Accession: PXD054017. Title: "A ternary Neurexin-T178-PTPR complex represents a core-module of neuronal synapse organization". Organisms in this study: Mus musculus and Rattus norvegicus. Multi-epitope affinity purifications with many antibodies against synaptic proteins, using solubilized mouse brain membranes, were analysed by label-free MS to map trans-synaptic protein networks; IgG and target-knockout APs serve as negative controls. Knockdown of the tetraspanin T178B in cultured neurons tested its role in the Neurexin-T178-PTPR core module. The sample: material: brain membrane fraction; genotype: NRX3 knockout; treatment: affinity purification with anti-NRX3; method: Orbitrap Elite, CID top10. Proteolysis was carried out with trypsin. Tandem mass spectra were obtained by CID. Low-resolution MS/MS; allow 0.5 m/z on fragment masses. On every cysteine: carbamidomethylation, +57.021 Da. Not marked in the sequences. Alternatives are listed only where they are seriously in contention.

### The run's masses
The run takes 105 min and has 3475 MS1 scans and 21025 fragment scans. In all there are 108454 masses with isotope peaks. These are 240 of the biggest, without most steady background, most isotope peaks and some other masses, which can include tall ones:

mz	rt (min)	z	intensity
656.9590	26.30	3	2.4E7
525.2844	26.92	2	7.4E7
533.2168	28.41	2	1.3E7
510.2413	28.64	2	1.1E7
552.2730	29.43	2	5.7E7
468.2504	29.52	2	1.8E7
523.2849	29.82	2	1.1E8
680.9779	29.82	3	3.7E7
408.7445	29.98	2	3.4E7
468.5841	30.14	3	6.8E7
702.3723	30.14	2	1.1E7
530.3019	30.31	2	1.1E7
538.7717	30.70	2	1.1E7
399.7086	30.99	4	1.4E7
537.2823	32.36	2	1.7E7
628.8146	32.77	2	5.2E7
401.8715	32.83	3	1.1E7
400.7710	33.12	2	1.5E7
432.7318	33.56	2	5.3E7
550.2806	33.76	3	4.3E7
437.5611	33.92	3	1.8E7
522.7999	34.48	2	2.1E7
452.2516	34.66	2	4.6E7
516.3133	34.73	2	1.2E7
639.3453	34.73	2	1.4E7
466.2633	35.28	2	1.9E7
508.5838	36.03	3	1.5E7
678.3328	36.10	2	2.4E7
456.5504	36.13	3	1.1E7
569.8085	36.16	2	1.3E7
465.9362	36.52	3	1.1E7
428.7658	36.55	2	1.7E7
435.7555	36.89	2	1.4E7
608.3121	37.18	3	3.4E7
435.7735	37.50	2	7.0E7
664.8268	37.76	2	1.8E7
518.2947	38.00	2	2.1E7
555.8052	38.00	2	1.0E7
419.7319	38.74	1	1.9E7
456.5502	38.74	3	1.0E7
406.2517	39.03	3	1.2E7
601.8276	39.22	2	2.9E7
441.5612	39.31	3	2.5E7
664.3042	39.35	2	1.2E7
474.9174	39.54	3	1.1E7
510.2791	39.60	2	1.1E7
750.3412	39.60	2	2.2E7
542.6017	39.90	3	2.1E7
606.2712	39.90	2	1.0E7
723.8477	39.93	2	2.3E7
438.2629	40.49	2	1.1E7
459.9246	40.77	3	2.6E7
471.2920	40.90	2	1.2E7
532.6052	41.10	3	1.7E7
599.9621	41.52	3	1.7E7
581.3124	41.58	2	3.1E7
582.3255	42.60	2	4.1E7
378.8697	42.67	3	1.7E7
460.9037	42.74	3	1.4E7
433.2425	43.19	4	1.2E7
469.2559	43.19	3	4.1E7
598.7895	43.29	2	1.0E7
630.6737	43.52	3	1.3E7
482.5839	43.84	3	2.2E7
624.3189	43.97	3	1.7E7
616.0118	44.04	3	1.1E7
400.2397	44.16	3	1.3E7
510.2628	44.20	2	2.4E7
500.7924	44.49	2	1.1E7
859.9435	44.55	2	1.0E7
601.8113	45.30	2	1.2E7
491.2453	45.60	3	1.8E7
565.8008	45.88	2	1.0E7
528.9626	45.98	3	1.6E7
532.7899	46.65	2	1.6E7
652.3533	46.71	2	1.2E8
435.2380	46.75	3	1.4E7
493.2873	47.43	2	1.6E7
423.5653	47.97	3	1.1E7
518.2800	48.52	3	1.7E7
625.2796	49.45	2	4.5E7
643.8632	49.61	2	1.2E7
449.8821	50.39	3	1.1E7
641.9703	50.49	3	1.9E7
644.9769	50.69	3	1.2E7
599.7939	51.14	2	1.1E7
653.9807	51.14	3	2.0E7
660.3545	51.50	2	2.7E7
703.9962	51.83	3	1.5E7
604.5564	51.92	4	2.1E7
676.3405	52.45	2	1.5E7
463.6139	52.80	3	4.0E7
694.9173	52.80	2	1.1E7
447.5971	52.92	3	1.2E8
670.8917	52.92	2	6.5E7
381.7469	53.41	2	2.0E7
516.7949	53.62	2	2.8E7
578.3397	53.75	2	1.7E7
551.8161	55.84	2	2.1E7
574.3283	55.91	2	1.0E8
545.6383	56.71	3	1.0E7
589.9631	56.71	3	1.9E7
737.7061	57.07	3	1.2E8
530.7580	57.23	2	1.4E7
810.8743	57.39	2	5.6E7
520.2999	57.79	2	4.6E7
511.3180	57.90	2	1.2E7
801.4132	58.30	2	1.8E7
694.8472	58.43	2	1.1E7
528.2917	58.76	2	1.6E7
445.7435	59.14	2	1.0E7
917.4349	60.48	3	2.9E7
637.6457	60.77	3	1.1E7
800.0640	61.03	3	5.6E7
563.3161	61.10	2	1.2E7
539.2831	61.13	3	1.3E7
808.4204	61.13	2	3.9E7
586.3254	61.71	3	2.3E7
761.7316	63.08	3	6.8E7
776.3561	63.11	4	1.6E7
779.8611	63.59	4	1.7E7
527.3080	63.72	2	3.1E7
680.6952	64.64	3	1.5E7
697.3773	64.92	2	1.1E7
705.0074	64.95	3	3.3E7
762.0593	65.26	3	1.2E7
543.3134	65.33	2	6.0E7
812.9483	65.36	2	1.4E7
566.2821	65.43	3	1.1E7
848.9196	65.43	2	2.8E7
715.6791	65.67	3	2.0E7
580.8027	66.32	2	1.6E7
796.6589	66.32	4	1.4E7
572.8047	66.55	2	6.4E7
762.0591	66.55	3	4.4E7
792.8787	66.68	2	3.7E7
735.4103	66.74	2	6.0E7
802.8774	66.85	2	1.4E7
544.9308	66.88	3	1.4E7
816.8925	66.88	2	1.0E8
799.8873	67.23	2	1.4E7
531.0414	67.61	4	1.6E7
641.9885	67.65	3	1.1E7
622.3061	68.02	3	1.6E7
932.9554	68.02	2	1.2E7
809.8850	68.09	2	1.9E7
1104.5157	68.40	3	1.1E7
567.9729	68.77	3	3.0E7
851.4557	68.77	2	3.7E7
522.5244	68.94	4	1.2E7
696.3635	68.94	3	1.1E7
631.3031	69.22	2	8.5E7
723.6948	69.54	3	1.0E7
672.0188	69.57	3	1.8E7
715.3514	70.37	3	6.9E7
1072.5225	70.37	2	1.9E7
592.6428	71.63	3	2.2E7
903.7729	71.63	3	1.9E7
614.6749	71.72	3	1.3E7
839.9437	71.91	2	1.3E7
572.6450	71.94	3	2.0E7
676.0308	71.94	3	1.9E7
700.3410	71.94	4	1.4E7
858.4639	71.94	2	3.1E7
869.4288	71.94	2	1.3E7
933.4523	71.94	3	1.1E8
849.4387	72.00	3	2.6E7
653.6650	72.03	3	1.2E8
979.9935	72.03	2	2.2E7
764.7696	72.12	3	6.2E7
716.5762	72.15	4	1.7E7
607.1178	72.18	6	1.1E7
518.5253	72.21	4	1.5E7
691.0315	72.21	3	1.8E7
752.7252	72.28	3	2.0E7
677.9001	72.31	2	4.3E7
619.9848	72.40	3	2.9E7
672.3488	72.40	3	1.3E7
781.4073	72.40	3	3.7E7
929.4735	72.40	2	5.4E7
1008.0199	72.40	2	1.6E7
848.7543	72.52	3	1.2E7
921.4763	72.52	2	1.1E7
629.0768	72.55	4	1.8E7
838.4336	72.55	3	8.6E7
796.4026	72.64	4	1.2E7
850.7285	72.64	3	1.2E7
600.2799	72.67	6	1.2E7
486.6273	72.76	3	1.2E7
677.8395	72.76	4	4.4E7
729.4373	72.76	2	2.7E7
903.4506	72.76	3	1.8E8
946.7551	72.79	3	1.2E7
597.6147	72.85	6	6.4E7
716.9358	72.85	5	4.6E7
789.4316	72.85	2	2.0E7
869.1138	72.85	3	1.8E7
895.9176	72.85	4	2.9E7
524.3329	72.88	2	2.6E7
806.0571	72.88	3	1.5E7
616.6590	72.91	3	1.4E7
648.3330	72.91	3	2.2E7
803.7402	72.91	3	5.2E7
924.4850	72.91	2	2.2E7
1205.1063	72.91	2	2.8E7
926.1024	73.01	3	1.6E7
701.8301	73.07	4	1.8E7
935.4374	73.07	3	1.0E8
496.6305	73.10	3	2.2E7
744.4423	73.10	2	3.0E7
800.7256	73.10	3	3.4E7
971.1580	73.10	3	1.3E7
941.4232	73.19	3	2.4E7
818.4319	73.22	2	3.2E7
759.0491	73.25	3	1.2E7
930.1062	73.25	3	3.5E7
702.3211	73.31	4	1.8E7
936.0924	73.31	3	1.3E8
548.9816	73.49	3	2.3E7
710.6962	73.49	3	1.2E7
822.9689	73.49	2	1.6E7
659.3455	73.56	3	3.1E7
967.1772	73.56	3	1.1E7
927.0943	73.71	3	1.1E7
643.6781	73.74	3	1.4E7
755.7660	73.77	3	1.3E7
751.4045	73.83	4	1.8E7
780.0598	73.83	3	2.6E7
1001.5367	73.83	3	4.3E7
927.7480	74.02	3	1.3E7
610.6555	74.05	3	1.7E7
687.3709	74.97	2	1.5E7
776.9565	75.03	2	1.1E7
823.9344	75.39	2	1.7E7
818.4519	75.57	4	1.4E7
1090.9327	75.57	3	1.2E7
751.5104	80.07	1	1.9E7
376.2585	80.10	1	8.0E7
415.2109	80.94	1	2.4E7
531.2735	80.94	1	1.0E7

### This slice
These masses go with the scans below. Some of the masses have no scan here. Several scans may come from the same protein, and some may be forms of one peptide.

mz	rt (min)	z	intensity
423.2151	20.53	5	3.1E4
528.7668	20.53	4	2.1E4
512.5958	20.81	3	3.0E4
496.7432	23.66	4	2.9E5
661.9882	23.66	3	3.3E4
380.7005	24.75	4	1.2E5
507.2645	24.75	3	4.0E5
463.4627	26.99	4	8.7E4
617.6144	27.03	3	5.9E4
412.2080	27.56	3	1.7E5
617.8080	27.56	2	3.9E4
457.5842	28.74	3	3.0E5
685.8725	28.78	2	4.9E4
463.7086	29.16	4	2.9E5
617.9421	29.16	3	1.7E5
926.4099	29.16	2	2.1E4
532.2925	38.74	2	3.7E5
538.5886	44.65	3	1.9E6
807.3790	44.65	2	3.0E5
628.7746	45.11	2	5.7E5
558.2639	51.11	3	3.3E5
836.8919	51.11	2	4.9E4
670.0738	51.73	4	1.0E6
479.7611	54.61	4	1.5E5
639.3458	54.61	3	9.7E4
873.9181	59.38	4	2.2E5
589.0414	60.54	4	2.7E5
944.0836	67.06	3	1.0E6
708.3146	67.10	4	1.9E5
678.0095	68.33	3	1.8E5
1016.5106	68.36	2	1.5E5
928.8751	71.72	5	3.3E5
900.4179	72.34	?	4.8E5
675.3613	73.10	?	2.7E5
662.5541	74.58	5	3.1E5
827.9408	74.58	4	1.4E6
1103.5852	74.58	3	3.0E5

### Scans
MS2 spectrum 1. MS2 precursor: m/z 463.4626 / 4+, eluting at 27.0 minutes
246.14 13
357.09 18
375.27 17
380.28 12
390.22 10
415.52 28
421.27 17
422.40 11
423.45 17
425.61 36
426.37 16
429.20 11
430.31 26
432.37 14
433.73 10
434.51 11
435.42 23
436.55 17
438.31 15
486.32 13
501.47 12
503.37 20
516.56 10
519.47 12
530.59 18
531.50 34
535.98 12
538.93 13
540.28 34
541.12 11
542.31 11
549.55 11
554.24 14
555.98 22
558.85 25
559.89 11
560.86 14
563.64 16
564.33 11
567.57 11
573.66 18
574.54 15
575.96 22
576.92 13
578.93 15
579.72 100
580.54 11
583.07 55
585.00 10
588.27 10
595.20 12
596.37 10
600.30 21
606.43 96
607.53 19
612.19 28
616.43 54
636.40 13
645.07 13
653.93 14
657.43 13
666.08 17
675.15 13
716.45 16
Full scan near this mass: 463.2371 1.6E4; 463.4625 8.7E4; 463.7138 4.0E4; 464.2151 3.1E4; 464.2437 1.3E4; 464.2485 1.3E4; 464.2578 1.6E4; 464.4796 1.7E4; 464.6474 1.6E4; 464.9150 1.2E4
Peptide: NGRYEDEHPSYQEVK
Chance of being right: 99%
Other possibilities: nothing close
Source protein: Leucine-rich repeat-containing protein 7 (Lrrc7, Q80TE7, Mus musculus)
Marked peaks: y2 246.14; y3 375.27; y7^2 425.61; b8^2 501.47; y4 503.37; y9^2 558.85; y14^3 579.72; y10^2 616.43

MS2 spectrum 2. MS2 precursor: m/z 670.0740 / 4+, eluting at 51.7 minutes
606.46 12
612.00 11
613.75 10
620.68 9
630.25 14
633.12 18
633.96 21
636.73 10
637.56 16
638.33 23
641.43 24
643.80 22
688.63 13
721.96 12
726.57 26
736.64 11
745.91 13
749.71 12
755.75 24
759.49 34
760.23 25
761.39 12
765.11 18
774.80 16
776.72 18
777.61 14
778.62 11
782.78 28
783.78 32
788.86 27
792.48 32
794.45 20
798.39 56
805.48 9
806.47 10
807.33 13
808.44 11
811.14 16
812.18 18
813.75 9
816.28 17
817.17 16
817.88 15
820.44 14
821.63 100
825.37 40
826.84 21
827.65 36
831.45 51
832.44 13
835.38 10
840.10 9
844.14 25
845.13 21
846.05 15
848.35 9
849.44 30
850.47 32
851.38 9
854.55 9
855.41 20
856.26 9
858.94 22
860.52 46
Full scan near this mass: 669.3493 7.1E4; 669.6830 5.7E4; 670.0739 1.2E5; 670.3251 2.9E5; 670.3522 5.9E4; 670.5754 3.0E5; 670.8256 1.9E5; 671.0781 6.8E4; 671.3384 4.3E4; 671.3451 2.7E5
Peptide: unidentified

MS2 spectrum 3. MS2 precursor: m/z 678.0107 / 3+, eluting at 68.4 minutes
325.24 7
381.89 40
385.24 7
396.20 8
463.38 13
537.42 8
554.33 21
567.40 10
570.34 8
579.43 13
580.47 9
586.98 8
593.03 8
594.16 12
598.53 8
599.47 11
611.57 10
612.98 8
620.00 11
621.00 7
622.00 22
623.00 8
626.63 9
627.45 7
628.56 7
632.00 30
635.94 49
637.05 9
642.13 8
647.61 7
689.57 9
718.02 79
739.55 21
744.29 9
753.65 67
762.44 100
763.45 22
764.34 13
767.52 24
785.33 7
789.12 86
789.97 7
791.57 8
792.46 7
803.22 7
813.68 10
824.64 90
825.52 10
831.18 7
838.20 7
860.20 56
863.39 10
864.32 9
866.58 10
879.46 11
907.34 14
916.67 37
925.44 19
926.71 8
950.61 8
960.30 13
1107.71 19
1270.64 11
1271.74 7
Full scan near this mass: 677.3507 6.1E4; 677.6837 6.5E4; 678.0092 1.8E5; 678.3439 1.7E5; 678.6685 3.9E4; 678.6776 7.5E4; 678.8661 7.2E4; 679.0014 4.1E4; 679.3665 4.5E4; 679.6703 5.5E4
Peptide: LSLAAAAGDPFAYPGAGGLYK + a sodium ion in place of a proton (+21.982 Da) (site open)
Chance of being right: 90%
Other possibilities: nothing close
Source protein: SRC kinase signaling inhibitor 1 (Srcin1, Q9QXY2, Rattus norvegicus)
Marked peaks: y8^2 381.89; b4 385.24; y9^2 or y4-NH3 463.38; y5 537.42; b12^2 554.33; a7 570.34; b7 598.53; b13^2 635.94; y13^2 689.57; y14^2 718.02; b16-H2O^2 739.55; y15^2 753.65; y8 762.44; y8 M+1 763.45; y16^2 789.12; y17^2 824.64; y18^2 860.20; y19^2 916.67; y9 925.44; y20^2 960.30; b12 1107.71; b13 1270.64; b13 M+1 1271.74

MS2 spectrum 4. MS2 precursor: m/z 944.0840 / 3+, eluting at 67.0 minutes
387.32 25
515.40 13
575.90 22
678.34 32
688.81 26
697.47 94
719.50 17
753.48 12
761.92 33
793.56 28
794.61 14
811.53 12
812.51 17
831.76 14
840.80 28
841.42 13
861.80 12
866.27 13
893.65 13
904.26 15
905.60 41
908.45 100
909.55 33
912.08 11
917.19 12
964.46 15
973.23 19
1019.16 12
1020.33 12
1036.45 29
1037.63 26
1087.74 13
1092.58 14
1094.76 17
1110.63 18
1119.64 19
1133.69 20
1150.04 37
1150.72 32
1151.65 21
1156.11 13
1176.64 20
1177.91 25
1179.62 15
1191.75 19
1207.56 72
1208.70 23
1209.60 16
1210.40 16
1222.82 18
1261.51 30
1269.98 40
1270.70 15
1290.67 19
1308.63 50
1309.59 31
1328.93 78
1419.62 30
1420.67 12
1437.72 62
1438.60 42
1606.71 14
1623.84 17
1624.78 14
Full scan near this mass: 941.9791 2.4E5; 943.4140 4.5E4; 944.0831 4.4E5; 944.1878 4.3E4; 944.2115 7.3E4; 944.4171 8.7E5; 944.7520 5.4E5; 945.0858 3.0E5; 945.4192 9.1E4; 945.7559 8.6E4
Peptide: EYWDYESHVVEWGNQDDYQLVR
Chance of being right: 99%
Other possibilities: nothing close
Source protein: Casein kinase II subunit alpha (Csnk2a1, Q60737, Mus musculus)
Marked peaks: y3 387.32; y4 515.40; y9^2 575.90; y5 678.34; y11^2 697.47; b11^2 719.50; y12^2 761.92; y6 793.56; y6 M+1 794.61; y13^2 811.53; b12^2 812.51; y7 908.45; y7 M+1 909.55; y16^2 or b7 973.23; y8 1036.45; b8-H2O 1092.58; y9 1150.72; y9 M+1 1151.65; y19^2 1176.64; y10 1207.56; y10 M+1 1208.70; b19^2 1222.82; y20^2 1269.98; b10-H2O 1290.67; b10 1308.63; b10 M+1 1309.59; b21^2 1328.93; b11-H2O 1419.62; b11-H2O M+1 1420.67; b11 1437.72; b11 M+1 1438.60; b12 1623.84; b12 M+1 1624.78

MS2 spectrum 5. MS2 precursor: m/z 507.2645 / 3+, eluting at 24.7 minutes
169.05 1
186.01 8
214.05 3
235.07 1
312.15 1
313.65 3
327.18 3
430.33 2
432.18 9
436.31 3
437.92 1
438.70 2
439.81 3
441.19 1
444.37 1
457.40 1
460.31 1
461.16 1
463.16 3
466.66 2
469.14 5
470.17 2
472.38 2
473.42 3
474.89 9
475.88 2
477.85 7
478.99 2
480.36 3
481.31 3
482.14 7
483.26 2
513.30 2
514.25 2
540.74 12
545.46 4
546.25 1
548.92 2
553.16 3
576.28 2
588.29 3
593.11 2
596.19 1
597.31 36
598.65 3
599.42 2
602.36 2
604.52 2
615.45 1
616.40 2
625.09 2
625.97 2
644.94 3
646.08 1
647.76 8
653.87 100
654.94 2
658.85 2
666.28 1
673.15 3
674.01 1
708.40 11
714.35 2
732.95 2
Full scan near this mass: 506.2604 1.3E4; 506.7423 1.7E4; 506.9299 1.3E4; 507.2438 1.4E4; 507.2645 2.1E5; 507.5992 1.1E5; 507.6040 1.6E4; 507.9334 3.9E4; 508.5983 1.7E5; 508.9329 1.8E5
Peptide: NVILMAHDGKEHR
Chance of being right: 99%
Other possibilities: nothing close
Source protein: WD repeat-containing protein 7 (Wdr7, Q920I9, Mus musculus)
Marked peaks: a2 186.01; b2 214.05; b3 327.18; y7^2 439.81; y8^2 474.89; y9^2 or b10^2 540.74; y10^2 597.31; y11^2 653.87

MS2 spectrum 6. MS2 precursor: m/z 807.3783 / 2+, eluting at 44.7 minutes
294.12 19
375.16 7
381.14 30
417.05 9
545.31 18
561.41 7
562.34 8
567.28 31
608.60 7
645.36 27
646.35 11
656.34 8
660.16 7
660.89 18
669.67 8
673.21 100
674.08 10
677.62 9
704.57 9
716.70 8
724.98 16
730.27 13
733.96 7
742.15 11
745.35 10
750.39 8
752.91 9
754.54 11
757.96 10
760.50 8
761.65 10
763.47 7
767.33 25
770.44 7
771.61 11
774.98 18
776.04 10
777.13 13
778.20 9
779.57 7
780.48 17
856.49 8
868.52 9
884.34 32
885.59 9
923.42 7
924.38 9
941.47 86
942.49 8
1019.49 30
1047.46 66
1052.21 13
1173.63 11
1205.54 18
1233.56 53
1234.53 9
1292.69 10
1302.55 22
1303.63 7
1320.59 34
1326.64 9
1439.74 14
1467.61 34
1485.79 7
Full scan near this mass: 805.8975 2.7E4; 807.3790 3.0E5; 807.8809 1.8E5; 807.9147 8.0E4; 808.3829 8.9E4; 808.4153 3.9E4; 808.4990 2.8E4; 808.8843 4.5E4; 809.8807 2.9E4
Peptide: MREQQPNYWSFK
Chance of being right: 99%
Other possibilities: nothing close
Source protein: SRC kinase signaling inhibitor 1 (Srcin1, Q9QXY2, Rattus norvegicus)
Marked peaks: y2 294.12; y3 381.14; b3 417.05; b4 545.31; y4 567.28; a5 645.36; b5-NH3 656.34; b10^2 660.89; b5 673.21; b5 M+1 674.08; y5 730.27; b6 770.44; a7 856.49; b7 884.34; y7-H2O 923.42; y7-NH3 924.38; y7 941.47; y7 M+1 942.49; a8 1019.49; b8 1047.46; a9 1205.54; b9 1233.56; b9 M+1 1234.53; b10-H2O 1302.55; b10 1320.59; y10 1326.64; b11 1467.61

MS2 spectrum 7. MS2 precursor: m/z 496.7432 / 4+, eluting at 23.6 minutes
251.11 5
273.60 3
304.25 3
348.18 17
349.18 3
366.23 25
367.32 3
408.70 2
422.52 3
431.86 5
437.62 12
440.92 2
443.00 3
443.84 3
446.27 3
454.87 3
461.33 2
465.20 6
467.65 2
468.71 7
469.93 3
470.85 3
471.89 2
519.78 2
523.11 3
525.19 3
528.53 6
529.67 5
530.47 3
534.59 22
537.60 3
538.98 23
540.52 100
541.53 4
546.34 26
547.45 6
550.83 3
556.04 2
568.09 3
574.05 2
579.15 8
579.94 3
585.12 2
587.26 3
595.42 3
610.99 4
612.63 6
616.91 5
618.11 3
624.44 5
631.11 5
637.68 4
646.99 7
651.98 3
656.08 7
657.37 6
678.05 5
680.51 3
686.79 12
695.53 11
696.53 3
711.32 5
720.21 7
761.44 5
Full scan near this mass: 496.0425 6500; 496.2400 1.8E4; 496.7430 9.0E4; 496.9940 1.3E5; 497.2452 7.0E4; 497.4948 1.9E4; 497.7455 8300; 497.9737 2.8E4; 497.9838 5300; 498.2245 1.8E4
Peptide: HLDTKENTHFSQPNSTK
Chance of being right: 99%
Other possibilities: nothing close
Source protein: Fragile X messenger ribonucleoprotein 1 (Fmr1, P35922, Mus musculus)
Marked peaks: b2 251.11; b3-H2O 348.18; b3 366.23; b3 M+1 367.32; b11^3 437.62; b9^2 538.98; y14^3 540.52; y5 546.34; y5 M+1 547.45; b5 595.42; y12-H2O^2 or y12-NH3^2 686.79; y12^2 695.53; y7 761.44

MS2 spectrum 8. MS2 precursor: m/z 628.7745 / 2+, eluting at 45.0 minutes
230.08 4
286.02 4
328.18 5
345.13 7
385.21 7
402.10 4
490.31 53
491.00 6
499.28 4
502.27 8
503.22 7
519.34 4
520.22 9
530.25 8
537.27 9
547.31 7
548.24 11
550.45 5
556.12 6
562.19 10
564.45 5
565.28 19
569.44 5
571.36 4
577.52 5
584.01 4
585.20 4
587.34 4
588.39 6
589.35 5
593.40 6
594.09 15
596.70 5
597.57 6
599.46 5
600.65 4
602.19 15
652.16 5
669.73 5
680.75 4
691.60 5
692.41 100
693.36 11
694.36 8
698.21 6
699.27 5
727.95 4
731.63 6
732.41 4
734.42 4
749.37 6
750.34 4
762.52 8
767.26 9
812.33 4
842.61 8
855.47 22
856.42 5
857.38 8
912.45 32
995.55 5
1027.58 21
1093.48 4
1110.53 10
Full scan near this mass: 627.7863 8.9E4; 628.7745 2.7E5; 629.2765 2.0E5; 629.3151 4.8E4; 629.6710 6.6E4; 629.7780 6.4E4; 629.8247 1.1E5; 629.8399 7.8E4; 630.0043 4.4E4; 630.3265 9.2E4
Peptide: DNN(deam)GYSDPFVK
Chance of being right: 98%
Other possibilities: nothing close
Source protein: Protein piccolo (Pclo, Q9QYX7, Mus musculus)
Marked peaks: b2 230.08; b3-NH3 328.18; b3 345.13; b4-NH3 385.21; b4 402.10; y4 490.31; a5 537.27; b5-H2O 547.31; b5-NH3 548.24; b5 565.28; y10^2 571.36; y5-H2O 587.34; y5-NH3 588.39; b6 652.16; y6 692.41; y6 M+1 693.36; b7-H2O 749.37; b7 767.26; y7 855.47; y7 M+1 856.42; y8 912.45; y9 1027.58; b10-NH3 1093.48; b10 1110.53

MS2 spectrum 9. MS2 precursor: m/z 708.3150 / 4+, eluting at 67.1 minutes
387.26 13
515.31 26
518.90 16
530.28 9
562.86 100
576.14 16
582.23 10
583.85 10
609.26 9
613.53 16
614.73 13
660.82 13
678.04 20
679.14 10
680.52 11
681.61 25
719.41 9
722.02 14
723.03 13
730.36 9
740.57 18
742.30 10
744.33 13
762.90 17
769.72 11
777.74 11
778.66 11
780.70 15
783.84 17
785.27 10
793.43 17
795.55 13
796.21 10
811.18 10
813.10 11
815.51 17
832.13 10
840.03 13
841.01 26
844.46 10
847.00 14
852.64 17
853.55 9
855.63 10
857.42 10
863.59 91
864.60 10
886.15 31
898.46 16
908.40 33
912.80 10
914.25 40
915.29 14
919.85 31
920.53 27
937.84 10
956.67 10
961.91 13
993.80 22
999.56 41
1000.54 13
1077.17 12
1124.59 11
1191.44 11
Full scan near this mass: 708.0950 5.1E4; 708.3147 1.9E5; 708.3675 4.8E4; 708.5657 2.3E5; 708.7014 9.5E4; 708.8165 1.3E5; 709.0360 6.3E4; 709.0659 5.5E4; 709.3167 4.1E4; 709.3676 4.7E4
The same neutral mass as scan 4, at another charge and at about the same time. The peaks in common include scan 4's b11^2, y3, y4, y6 and y7.
Peptide: EYWDYESHVVEWGNQDDYQLVR
Chance of being right: 99%
Other possibilities: nothing close
Source protein: Casein kinase II subunit alpha (Csnk2a1, Q60737, Mus musculus)
Marked peaks: y3 387.26; y4 515.31; y8^2 518.90; b4-H2O 576.14; b11^2 719.41; y6 793.43; b13^2 841.01; b6 886.15; y7 908.40; b15^2 961.91; b17^2 1077.17; b9-H2O 1191.44

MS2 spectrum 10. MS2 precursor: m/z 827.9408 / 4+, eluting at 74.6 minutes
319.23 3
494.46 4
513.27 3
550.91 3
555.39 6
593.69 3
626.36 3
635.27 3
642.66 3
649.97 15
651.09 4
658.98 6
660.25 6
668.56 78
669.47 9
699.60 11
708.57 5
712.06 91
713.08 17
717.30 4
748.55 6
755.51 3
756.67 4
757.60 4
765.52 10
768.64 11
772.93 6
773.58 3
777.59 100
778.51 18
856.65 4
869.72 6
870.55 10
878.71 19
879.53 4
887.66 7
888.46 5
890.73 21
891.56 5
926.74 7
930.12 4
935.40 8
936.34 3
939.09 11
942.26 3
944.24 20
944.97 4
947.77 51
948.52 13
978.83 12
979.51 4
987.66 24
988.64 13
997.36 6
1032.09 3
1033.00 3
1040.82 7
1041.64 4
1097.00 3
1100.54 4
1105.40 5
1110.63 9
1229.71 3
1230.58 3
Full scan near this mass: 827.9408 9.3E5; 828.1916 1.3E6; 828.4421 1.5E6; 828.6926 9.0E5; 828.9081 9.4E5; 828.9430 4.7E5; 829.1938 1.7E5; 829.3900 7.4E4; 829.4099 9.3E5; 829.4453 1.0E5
Peptide: RNELFLDVLESVNLLMSPQGQVLSAHVSGR
Chance of being right: 99%
Other possibilities: nothing close
Source protein: AP-2 complex subunit mu (Ap2m1, P84091, Mus musculus)
Marked peaks: y3 319.23; b4 513.27; y5 555.39; y6 626.36; b11-H2O^2 649.97; b5 660.25; y13^2 668.56; b12-H2O^2 699.60; y14^2 712.06; b6-H2O 755.51; b13^2 765.52; y15-H2O^2 768.64; b6 773.58; y15^2 777.59; b7-H2O 870.55; b15^2 878.71; y17^2 890.73; b16^2 944.24; y18^2 947.77; b17-H2O^2 978.83; b17^2 or b8 987.66; y20^2 1040.82; b9 1100.54; y11 1110.63; b10 1229.71

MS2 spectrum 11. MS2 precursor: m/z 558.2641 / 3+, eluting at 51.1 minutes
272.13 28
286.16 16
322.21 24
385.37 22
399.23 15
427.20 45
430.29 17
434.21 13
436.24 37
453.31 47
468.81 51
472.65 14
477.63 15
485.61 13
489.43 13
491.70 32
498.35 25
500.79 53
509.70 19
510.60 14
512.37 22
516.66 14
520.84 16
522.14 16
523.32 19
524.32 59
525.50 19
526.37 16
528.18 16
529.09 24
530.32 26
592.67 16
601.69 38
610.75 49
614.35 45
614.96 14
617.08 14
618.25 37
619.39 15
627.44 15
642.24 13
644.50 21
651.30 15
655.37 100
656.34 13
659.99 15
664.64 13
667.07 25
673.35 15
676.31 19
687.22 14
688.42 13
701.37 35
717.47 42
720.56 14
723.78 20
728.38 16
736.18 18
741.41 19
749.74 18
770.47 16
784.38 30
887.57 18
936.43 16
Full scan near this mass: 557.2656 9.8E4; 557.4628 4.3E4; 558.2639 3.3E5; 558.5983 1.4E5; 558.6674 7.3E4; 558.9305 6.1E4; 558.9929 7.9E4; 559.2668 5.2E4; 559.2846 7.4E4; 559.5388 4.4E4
Peptide: RADSLASSTEMAMFR
Chance of being right: 99%
Other possibilities: nothing close
Source protein: Leucine-rich repeat-containing protein 7 (Lrrc7, Q80TE7, Mus musculus)
Marked peaks: b5^2 272.13; y2 322.21; b4 430.29; b9-H2O^2 or y3-NH3 436.24; y3 453.31; b10-H2O^2 500.79; b10^2 509.70; y4 524.32; y4 M+1 525.50; y9^2 530.32; b12^2 610.75; b6 614.35; y5 655.37; y5 M+1 656.34; b13^2 676.31; b7 701.37; y6 784.38

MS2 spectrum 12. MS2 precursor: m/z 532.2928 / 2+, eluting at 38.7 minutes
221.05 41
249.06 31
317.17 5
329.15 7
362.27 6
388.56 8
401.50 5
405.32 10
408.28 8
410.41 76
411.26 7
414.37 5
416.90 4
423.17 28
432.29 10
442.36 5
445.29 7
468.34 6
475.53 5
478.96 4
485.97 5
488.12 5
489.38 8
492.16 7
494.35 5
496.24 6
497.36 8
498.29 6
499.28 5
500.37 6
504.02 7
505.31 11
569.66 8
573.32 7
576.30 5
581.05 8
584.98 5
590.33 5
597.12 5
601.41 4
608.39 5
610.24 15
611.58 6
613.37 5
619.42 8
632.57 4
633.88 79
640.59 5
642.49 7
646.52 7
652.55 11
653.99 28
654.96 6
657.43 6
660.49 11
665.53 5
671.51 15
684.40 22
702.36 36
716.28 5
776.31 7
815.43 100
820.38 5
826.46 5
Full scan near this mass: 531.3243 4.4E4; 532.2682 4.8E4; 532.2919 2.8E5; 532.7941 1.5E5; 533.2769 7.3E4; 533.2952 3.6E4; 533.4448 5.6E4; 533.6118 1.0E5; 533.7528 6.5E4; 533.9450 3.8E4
Peptide: TFIT(fo)QQGIK
Chance of being right: 90%
Other possibilities: nothing close
Source protein: AP-2 complex subunit mu (Ap2m1, P84091, Mus musculus)
Marked peaks: a2 221.05; b2 249.06; y3 317.17; b3 362.27; y4 445.29; y5 573.32; b5 619.42; y6-H2O 684.40; y6 702.36; y7 815.43

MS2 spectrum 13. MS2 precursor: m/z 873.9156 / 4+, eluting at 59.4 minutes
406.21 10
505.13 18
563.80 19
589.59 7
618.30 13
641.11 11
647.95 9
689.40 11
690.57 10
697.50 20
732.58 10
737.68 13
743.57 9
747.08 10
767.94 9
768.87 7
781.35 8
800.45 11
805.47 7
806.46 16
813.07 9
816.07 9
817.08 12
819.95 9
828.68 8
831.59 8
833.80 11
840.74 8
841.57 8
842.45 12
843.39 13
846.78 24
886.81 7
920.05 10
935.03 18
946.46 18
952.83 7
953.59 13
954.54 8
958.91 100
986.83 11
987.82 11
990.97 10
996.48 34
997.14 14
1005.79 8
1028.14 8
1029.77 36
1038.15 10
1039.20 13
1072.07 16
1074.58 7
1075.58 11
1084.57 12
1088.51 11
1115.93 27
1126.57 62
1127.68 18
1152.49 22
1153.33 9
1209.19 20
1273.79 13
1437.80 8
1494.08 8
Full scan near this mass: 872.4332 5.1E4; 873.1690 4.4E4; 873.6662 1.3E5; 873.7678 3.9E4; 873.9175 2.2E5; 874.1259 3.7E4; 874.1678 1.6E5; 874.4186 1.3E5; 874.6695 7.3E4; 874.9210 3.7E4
Peptide: ASFFAASDENHRPLSAASNSDQLEEQALVQMK picked at isotope +1
Chance of being right: 85%
Other possibilities: nothing close
Source protein: Signal-induced proliferation-associated 1-like protein 1 (Sipa1l1, Q8C0T5, Mus musculus)
Marked peaks: y3 406.21; y4 505.13; b11^2 589.59; y5 618.30; y6 689.40; y7-NH3 or b23-H2O^3 800.45; b23^3 806.46; b15^2 816.07; y14^2 or y7 817.08; b16-H2O^2 842.45; y8 946.46; b27^3 958.91; b28^3 996.48; b29^3 1029.77; y9 1075.58; b21^2 1088.51; b31^3 1115.93; b22^2 1152.49; b23^2 1209.19; b24^2 1273.79; b27^2 1437.80; b28^2 1494.08

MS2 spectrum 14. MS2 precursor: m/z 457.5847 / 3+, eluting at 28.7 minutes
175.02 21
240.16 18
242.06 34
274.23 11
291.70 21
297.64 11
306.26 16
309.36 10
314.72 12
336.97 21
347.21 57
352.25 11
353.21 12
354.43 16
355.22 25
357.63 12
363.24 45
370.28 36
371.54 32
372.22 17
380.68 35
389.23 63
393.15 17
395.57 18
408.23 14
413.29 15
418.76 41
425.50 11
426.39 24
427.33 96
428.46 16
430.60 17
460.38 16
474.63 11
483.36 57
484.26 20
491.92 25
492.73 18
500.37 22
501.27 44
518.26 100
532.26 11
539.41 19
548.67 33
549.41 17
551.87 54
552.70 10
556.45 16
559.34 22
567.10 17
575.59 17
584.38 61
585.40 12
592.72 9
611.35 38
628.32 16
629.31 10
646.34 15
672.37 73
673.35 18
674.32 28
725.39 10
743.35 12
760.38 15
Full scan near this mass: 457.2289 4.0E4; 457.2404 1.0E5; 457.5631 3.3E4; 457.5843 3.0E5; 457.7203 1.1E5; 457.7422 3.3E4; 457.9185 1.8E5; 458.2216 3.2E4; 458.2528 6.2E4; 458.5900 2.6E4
Peptide: KLQLQNQES(fo)VR
Chance of being right: 90%
Other possibilities: nothing close
Source protein: SRC kinase signaling inhibitor 1 (Srcin1, Q9QXY2, Rattus norvegicus)
Marked peaks: b2 or b4^2 242.06; y2 274.23; b5^2 306.26; b3-H2O 352.25; b3-NH3 353.21; b6^2 363.24; b3 370.28; y6^2 380.68; y3 389.23; b7^2 427.33; b4 483.36; b4 M+1 484.26; b8^2 491.92; y8^2 501.27; y4 518.26; b9^2 549.41; b5 611.35; y5 646.34; b6 725.39; y6 760.38

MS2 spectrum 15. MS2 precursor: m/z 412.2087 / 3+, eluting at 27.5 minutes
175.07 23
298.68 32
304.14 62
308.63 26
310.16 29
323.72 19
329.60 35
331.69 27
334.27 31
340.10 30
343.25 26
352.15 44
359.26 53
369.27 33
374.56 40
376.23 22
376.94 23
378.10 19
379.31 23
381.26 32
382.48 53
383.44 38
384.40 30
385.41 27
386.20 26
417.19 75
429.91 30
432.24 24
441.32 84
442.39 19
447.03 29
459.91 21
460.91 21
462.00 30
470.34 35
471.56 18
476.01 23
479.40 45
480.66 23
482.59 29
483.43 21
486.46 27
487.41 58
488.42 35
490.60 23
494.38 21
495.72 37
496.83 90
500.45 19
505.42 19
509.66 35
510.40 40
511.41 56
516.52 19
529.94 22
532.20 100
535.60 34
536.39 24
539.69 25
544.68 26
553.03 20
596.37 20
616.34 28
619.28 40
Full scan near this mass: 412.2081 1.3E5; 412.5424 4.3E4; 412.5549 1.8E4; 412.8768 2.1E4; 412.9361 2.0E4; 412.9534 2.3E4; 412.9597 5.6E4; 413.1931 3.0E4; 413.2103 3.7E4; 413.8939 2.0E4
Peptide: KMVQESDLER
Chance of being right: 99%
Other possibilities: nothing close
Source protein: Alpha-1,3/1,6-mannosyltransferase ALG2 (Alg2, Q9DBE8, Mus musculus)
Marked peaks: y1 175.07; y2 304.14; b5^2 308.63; y5^2 310.16; b6^2 352.15; b3 359.26; y6^2 374.56; y3 417.19; y4 532.20; b5 616.34; y5 619.28

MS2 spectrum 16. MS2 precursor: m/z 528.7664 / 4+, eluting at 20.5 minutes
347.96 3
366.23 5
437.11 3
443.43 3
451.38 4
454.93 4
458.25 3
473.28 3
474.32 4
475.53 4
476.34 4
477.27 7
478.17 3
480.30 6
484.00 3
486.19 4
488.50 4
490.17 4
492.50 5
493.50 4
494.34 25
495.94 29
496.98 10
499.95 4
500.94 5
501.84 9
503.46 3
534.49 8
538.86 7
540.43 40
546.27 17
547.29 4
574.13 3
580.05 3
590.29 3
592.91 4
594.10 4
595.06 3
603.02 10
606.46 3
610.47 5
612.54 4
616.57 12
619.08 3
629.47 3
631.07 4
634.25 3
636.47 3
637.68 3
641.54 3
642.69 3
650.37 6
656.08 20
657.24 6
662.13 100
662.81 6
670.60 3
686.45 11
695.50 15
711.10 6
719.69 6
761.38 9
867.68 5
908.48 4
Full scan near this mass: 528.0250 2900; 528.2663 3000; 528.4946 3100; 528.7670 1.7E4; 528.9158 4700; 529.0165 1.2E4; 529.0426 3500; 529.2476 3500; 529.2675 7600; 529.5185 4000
Compared with scan 7, this peptide measures about 128.09 Da heavier. Shared peaks include scan 7's y5, y7, y12^2 and y14^3. Shifted by that mass, divided by the ion's charge: scan 7's b3 to 494.34 (b4 here), b9^2 to 603.02 (b10^2 here).
Peptide: KHLDTKENTHFSQPNSTK
Chance of being right: 99%
Other possibilities: nothing close
Source protein: Fragile X messenger ribonucleoprotein 1 (Fmr1, P35922, Mus musculus)
Marked peaks: b4 494.34; b9^2 534.49; y14^3 540.43; y5 546.27; y5 M+1 547.29; b10^2 603.02; y16^3 or b16-H2O^3 616.57; b17^3 or y17-H2O^3 656.08; y17^3 662.13; y12-H2O^2 686.45; y12^2 695.50; y7 761.38; y8 908.48

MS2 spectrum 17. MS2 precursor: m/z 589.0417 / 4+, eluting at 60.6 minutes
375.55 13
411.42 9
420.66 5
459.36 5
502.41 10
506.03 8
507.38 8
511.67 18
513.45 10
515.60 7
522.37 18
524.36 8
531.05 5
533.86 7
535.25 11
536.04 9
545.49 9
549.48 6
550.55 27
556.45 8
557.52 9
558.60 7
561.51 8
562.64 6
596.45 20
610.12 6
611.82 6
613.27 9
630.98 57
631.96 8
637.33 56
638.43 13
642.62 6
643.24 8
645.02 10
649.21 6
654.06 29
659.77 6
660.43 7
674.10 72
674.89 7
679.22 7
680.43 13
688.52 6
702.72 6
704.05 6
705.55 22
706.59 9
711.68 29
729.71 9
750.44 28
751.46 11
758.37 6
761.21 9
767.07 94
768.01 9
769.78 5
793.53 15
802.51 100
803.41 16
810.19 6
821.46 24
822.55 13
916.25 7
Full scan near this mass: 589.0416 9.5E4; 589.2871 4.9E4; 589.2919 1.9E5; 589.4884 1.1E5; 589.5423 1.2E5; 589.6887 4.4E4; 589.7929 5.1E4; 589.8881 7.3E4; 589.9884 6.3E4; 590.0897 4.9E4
Peptide: FVHSENQHLVS(fo)PEALDFLDK
Chance of being right: 25%
Other possibilities: FVHS(fo)ENQHLVSPEALDFLDK [10%]
Localization is not certain.
Source protein: Casein kinase II subunit alpha (Csnk2a1, Q60737, Mus musculus), if the peptide is right
Marked peaks for the leading candidate: y7^2 411.42; y4 522.37; y9^2 524.36; b10^2 596.45; y5 637.33; y5 M+1 638.43; b11-H2O^2 645.02; b11^2 654.06; y6 750.44; y6 M+1 751.46; b13^2 767.07; b14-H2O^2 793.53; b14^2 802.51; y7 821.46; y7 M+1 822.55

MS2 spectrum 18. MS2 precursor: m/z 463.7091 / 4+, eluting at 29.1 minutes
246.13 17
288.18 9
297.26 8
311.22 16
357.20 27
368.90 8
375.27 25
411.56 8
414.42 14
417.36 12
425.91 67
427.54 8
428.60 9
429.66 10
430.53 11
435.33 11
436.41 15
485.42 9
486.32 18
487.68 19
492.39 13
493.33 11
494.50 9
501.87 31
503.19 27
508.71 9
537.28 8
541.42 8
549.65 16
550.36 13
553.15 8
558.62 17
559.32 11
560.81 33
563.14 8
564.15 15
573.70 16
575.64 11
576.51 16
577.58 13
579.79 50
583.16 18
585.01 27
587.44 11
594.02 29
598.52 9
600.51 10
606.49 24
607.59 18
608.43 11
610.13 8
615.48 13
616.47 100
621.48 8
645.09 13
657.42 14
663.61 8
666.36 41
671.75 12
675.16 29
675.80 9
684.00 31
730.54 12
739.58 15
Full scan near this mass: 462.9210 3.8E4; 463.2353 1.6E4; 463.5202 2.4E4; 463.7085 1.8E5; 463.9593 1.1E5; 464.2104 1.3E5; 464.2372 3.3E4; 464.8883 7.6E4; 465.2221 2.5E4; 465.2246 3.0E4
Against scan 1, this peptide measures about 0.99 Da heavier. Recurring here: scan 1's b8^2, y2, y3, y4, y7^2, y10^2 and y14^3.
Peptide: N(deam)GRYEDEHPSYQEVK
Chance of being right: 95%
Other possibilities: nothing close
Source protein: Leucine-rich repeat-containing protein 7 (Lrrc7, Q80TE7, Mus musculus)
Marked peaks: y2 246.13; b5^2 or b3-H2O 311.22; y3 375.27; y10^3 411.56; y7^2 425.91; b8^2 501.87; y4 503.19; y13^3 560.81; y14^3 579.79; b10^2 594.02; y10^2 616.47; y5 666.36; b12^2 739.58

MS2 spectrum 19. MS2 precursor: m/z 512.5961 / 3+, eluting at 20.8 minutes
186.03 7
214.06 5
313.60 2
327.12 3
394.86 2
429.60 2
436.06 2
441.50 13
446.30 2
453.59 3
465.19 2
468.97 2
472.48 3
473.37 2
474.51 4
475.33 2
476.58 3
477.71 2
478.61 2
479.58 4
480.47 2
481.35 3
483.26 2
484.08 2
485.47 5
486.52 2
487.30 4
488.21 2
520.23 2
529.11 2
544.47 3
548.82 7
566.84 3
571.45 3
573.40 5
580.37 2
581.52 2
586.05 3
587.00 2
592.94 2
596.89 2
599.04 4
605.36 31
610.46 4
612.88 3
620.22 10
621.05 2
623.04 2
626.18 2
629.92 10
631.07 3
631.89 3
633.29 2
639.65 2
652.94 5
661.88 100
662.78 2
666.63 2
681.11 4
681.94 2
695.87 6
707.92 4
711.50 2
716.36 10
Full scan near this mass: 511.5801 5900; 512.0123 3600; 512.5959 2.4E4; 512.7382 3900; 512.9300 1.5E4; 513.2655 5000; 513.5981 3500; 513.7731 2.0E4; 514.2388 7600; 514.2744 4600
Relative to scan 5, this peptide measures about 15.99 Da heavier. Shared peaks include that scan's b2 and b3. Moved by the same mass, divided by the ion's charge: scan 5's y10^2 to 605.36, y11^2 to 661.88.
Peptide: NVILM(ox)AHDGKEHR
Chance of being right: 99%
Other possibilities: nothing close
Source protein: WD repeat-containing protein 7 (Wdr7, Q920I9, Mus musculus)
Marked peaks: b2 214.06; b3 327.12; y11^3 or y3 441.50; y10^2 605.36; y11^2 661.88

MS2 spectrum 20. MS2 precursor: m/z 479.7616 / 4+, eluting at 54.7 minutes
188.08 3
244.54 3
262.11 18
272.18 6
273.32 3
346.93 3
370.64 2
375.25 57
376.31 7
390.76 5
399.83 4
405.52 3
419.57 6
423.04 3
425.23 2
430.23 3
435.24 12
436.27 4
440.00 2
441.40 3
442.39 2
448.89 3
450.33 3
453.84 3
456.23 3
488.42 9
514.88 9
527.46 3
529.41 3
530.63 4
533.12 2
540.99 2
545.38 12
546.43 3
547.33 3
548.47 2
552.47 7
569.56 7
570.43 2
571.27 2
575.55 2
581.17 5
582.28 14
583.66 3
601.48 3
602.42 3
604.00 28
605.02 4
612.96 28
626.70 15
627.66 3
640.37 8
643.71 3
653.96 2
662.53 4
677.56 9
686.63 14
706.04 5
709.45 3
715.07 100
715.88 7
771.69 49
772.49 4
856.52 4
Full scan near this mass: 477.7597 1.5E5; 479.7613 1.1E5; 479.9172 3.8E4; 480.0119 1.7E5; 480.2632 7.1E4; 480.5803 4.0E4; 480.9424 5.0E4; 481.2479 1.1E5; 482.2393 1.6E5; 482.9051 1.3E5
Peptide: LGMLKPHCTVSFGLLSR
Chance of being right: 99%
Other possibilities: nothing close
Source protein: WD repeat-containing protein 7 (Wdr7, Q920I9, Mus musculus)
Marked peaks: y2 262.11; y3 375.25; y3 M+1 376.31; y4 488.42; b14^3 514.88; y5 545.38; y5 M+1 546.43; b11-H2O^2 604.00; b11^2 612.96; b6 640.37; b12-H2O^2 677.56; b12^2 686.63; b13^2 715.07; b14^2 771.69

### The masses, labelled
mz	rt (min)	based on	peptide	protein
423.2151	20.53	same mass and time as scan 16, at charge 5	KHLDTKENTHFSQPNSTK	Fmr1
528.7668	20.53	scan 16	KHLDTKENTHFSQPNSTK	Fmr1
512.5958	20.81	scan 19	NVILM(ox)AHDGKEHR	Wdr7
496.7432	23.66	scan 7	HLDTKENTHFSQPNSTK	Fmr1
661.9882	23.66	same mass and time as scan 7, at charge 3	HLDTKENTHFSQPNSTK	Fmr1
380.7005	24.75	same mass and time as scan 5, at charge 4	NVILMAHDGKEHR	Wdr7
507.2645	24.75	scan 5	NVILMAHDGKEHR	Wdr7
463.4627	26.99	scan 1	NGRYEDEHPSYQEVK	Lrrc7
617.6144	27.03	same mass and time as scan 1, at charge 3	NGRYEDEHPSYQEVK	Lrrc7
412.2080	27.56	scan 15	KMVQESDLER	Alg2
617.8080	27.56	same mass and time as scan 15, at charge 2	KMVQESDLER	Alg2
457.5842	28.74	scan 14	KLQLQNQES(fo)VR	Srcin1
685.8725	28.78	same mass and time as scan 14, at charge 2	KLQLQNQES(fo)VR	Srcin1
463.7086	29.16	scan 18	N(deam)GRYEDEHPSYQEVK	Lrrc7
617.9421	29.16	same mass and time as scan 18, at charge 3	N(deam)GRYEDEHPSYQEVK	Lrrc7
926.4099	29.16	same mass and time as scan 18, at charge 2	N(deam)GRYEDEHPSYQEVK	Lrrc7
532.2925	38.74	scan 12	TFIT(fo)QQGIK	Ap2m1
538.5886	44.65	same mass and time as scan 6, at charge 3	MREQQPNYWSFK	Srcin1
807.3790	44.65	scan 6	MREQQPNYWSFK	Srcin1
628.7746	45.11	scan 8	DNN(deam)GYSDPFVK	Pclo
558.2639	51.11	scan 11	RADSLASSTEMAMFR	Lrrc7
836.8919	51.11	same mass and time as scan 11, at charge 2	RADSLASSTEMAMFR	Lrrc7
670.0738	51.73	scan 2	unknown	-
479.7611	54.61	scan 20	LGMLKPHCTVSFGLLSR	Wdr7
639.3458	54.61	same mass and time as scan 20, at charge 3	LGMLKPHCTVSFGLLSR	Wdr7
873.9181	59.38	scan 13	ASFFAASDENHRPLSAASNSDQLEEQALVQMK picked at isotope +1	Sipa1l1
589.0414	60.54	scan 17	FVHSENQHLVS(fo)PEALDFLDK (only a guess)	Csnk2a1, if the peptide is right
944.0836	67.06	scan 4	EYWDYESHVVEWGNQDDYQLVR	Csnk2a1
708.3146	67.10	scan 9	EYWDYESHVVEWGNQDDYQLVR	Csnk2a1
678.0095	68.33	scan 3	LSLAAAAGDPFAYPGAGGLYK + a sodium ion in place of a proton (+21.982 Da) (site open)	Srcin1
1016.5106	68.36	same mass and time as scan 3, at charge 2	LSLAAAAGDPFAYPGAGGLYK plus a sodium ion in place of a proton (+21.982 Da), site not determined	Srcin1
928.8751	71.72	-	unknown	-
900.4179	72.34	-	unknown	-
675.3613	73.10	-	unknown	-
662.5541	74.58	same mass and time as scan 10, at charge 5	RNELFLDVLESVNLLMSPQGQVLSAHVSGR	Ap2m1
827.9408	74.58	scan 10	RNELFLDVLESVNLLMSPQGQVLSAHVSGR	Ap2m1
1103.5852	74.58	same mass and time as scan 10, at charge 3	RNELFLDVLESVNLLMSPQGQVLSAHVSGR	Ap2m1

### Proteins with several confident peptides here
- Scans 1, 11 and 18: 2 peptides of Leucine-rich repeat-containing protein 7 (Lrrc7, Q80TE7, Mus musculus). These scans cover residues 1115-1129 and 1169-1183 of its 1490 residues.
- Scans 3, 6 and 14: 3 peptides of SRC kinase signaling inhibitor 1 (Srcin1, Q9QXY2, Rattus norvegicus). These scans cover residues 139-150, 443-463 and 707-717 of its 1197 residues.
- Scans 5, 19 and 20: 2 peptides of WD repeat-containing protein 7 (Wdr7, Q920I9, Mus musculus). These scans cover residues 824-840 and 1474-1486 of its 1489 residues.
- Scans 7 and 16: 2 peptides of Fragile X messenger ribonucleoprotein 1 (Fmr1, P35922, Mus musculus). These scans cover residues 354-371 of its 614 residues.
- Scans 10 and 12: 2 peptides of AP-2 complex subunit mu (Ap2m1, P84091, Mus musculus). These scans cover residues 131-139 and 170-199 of its 435 residues.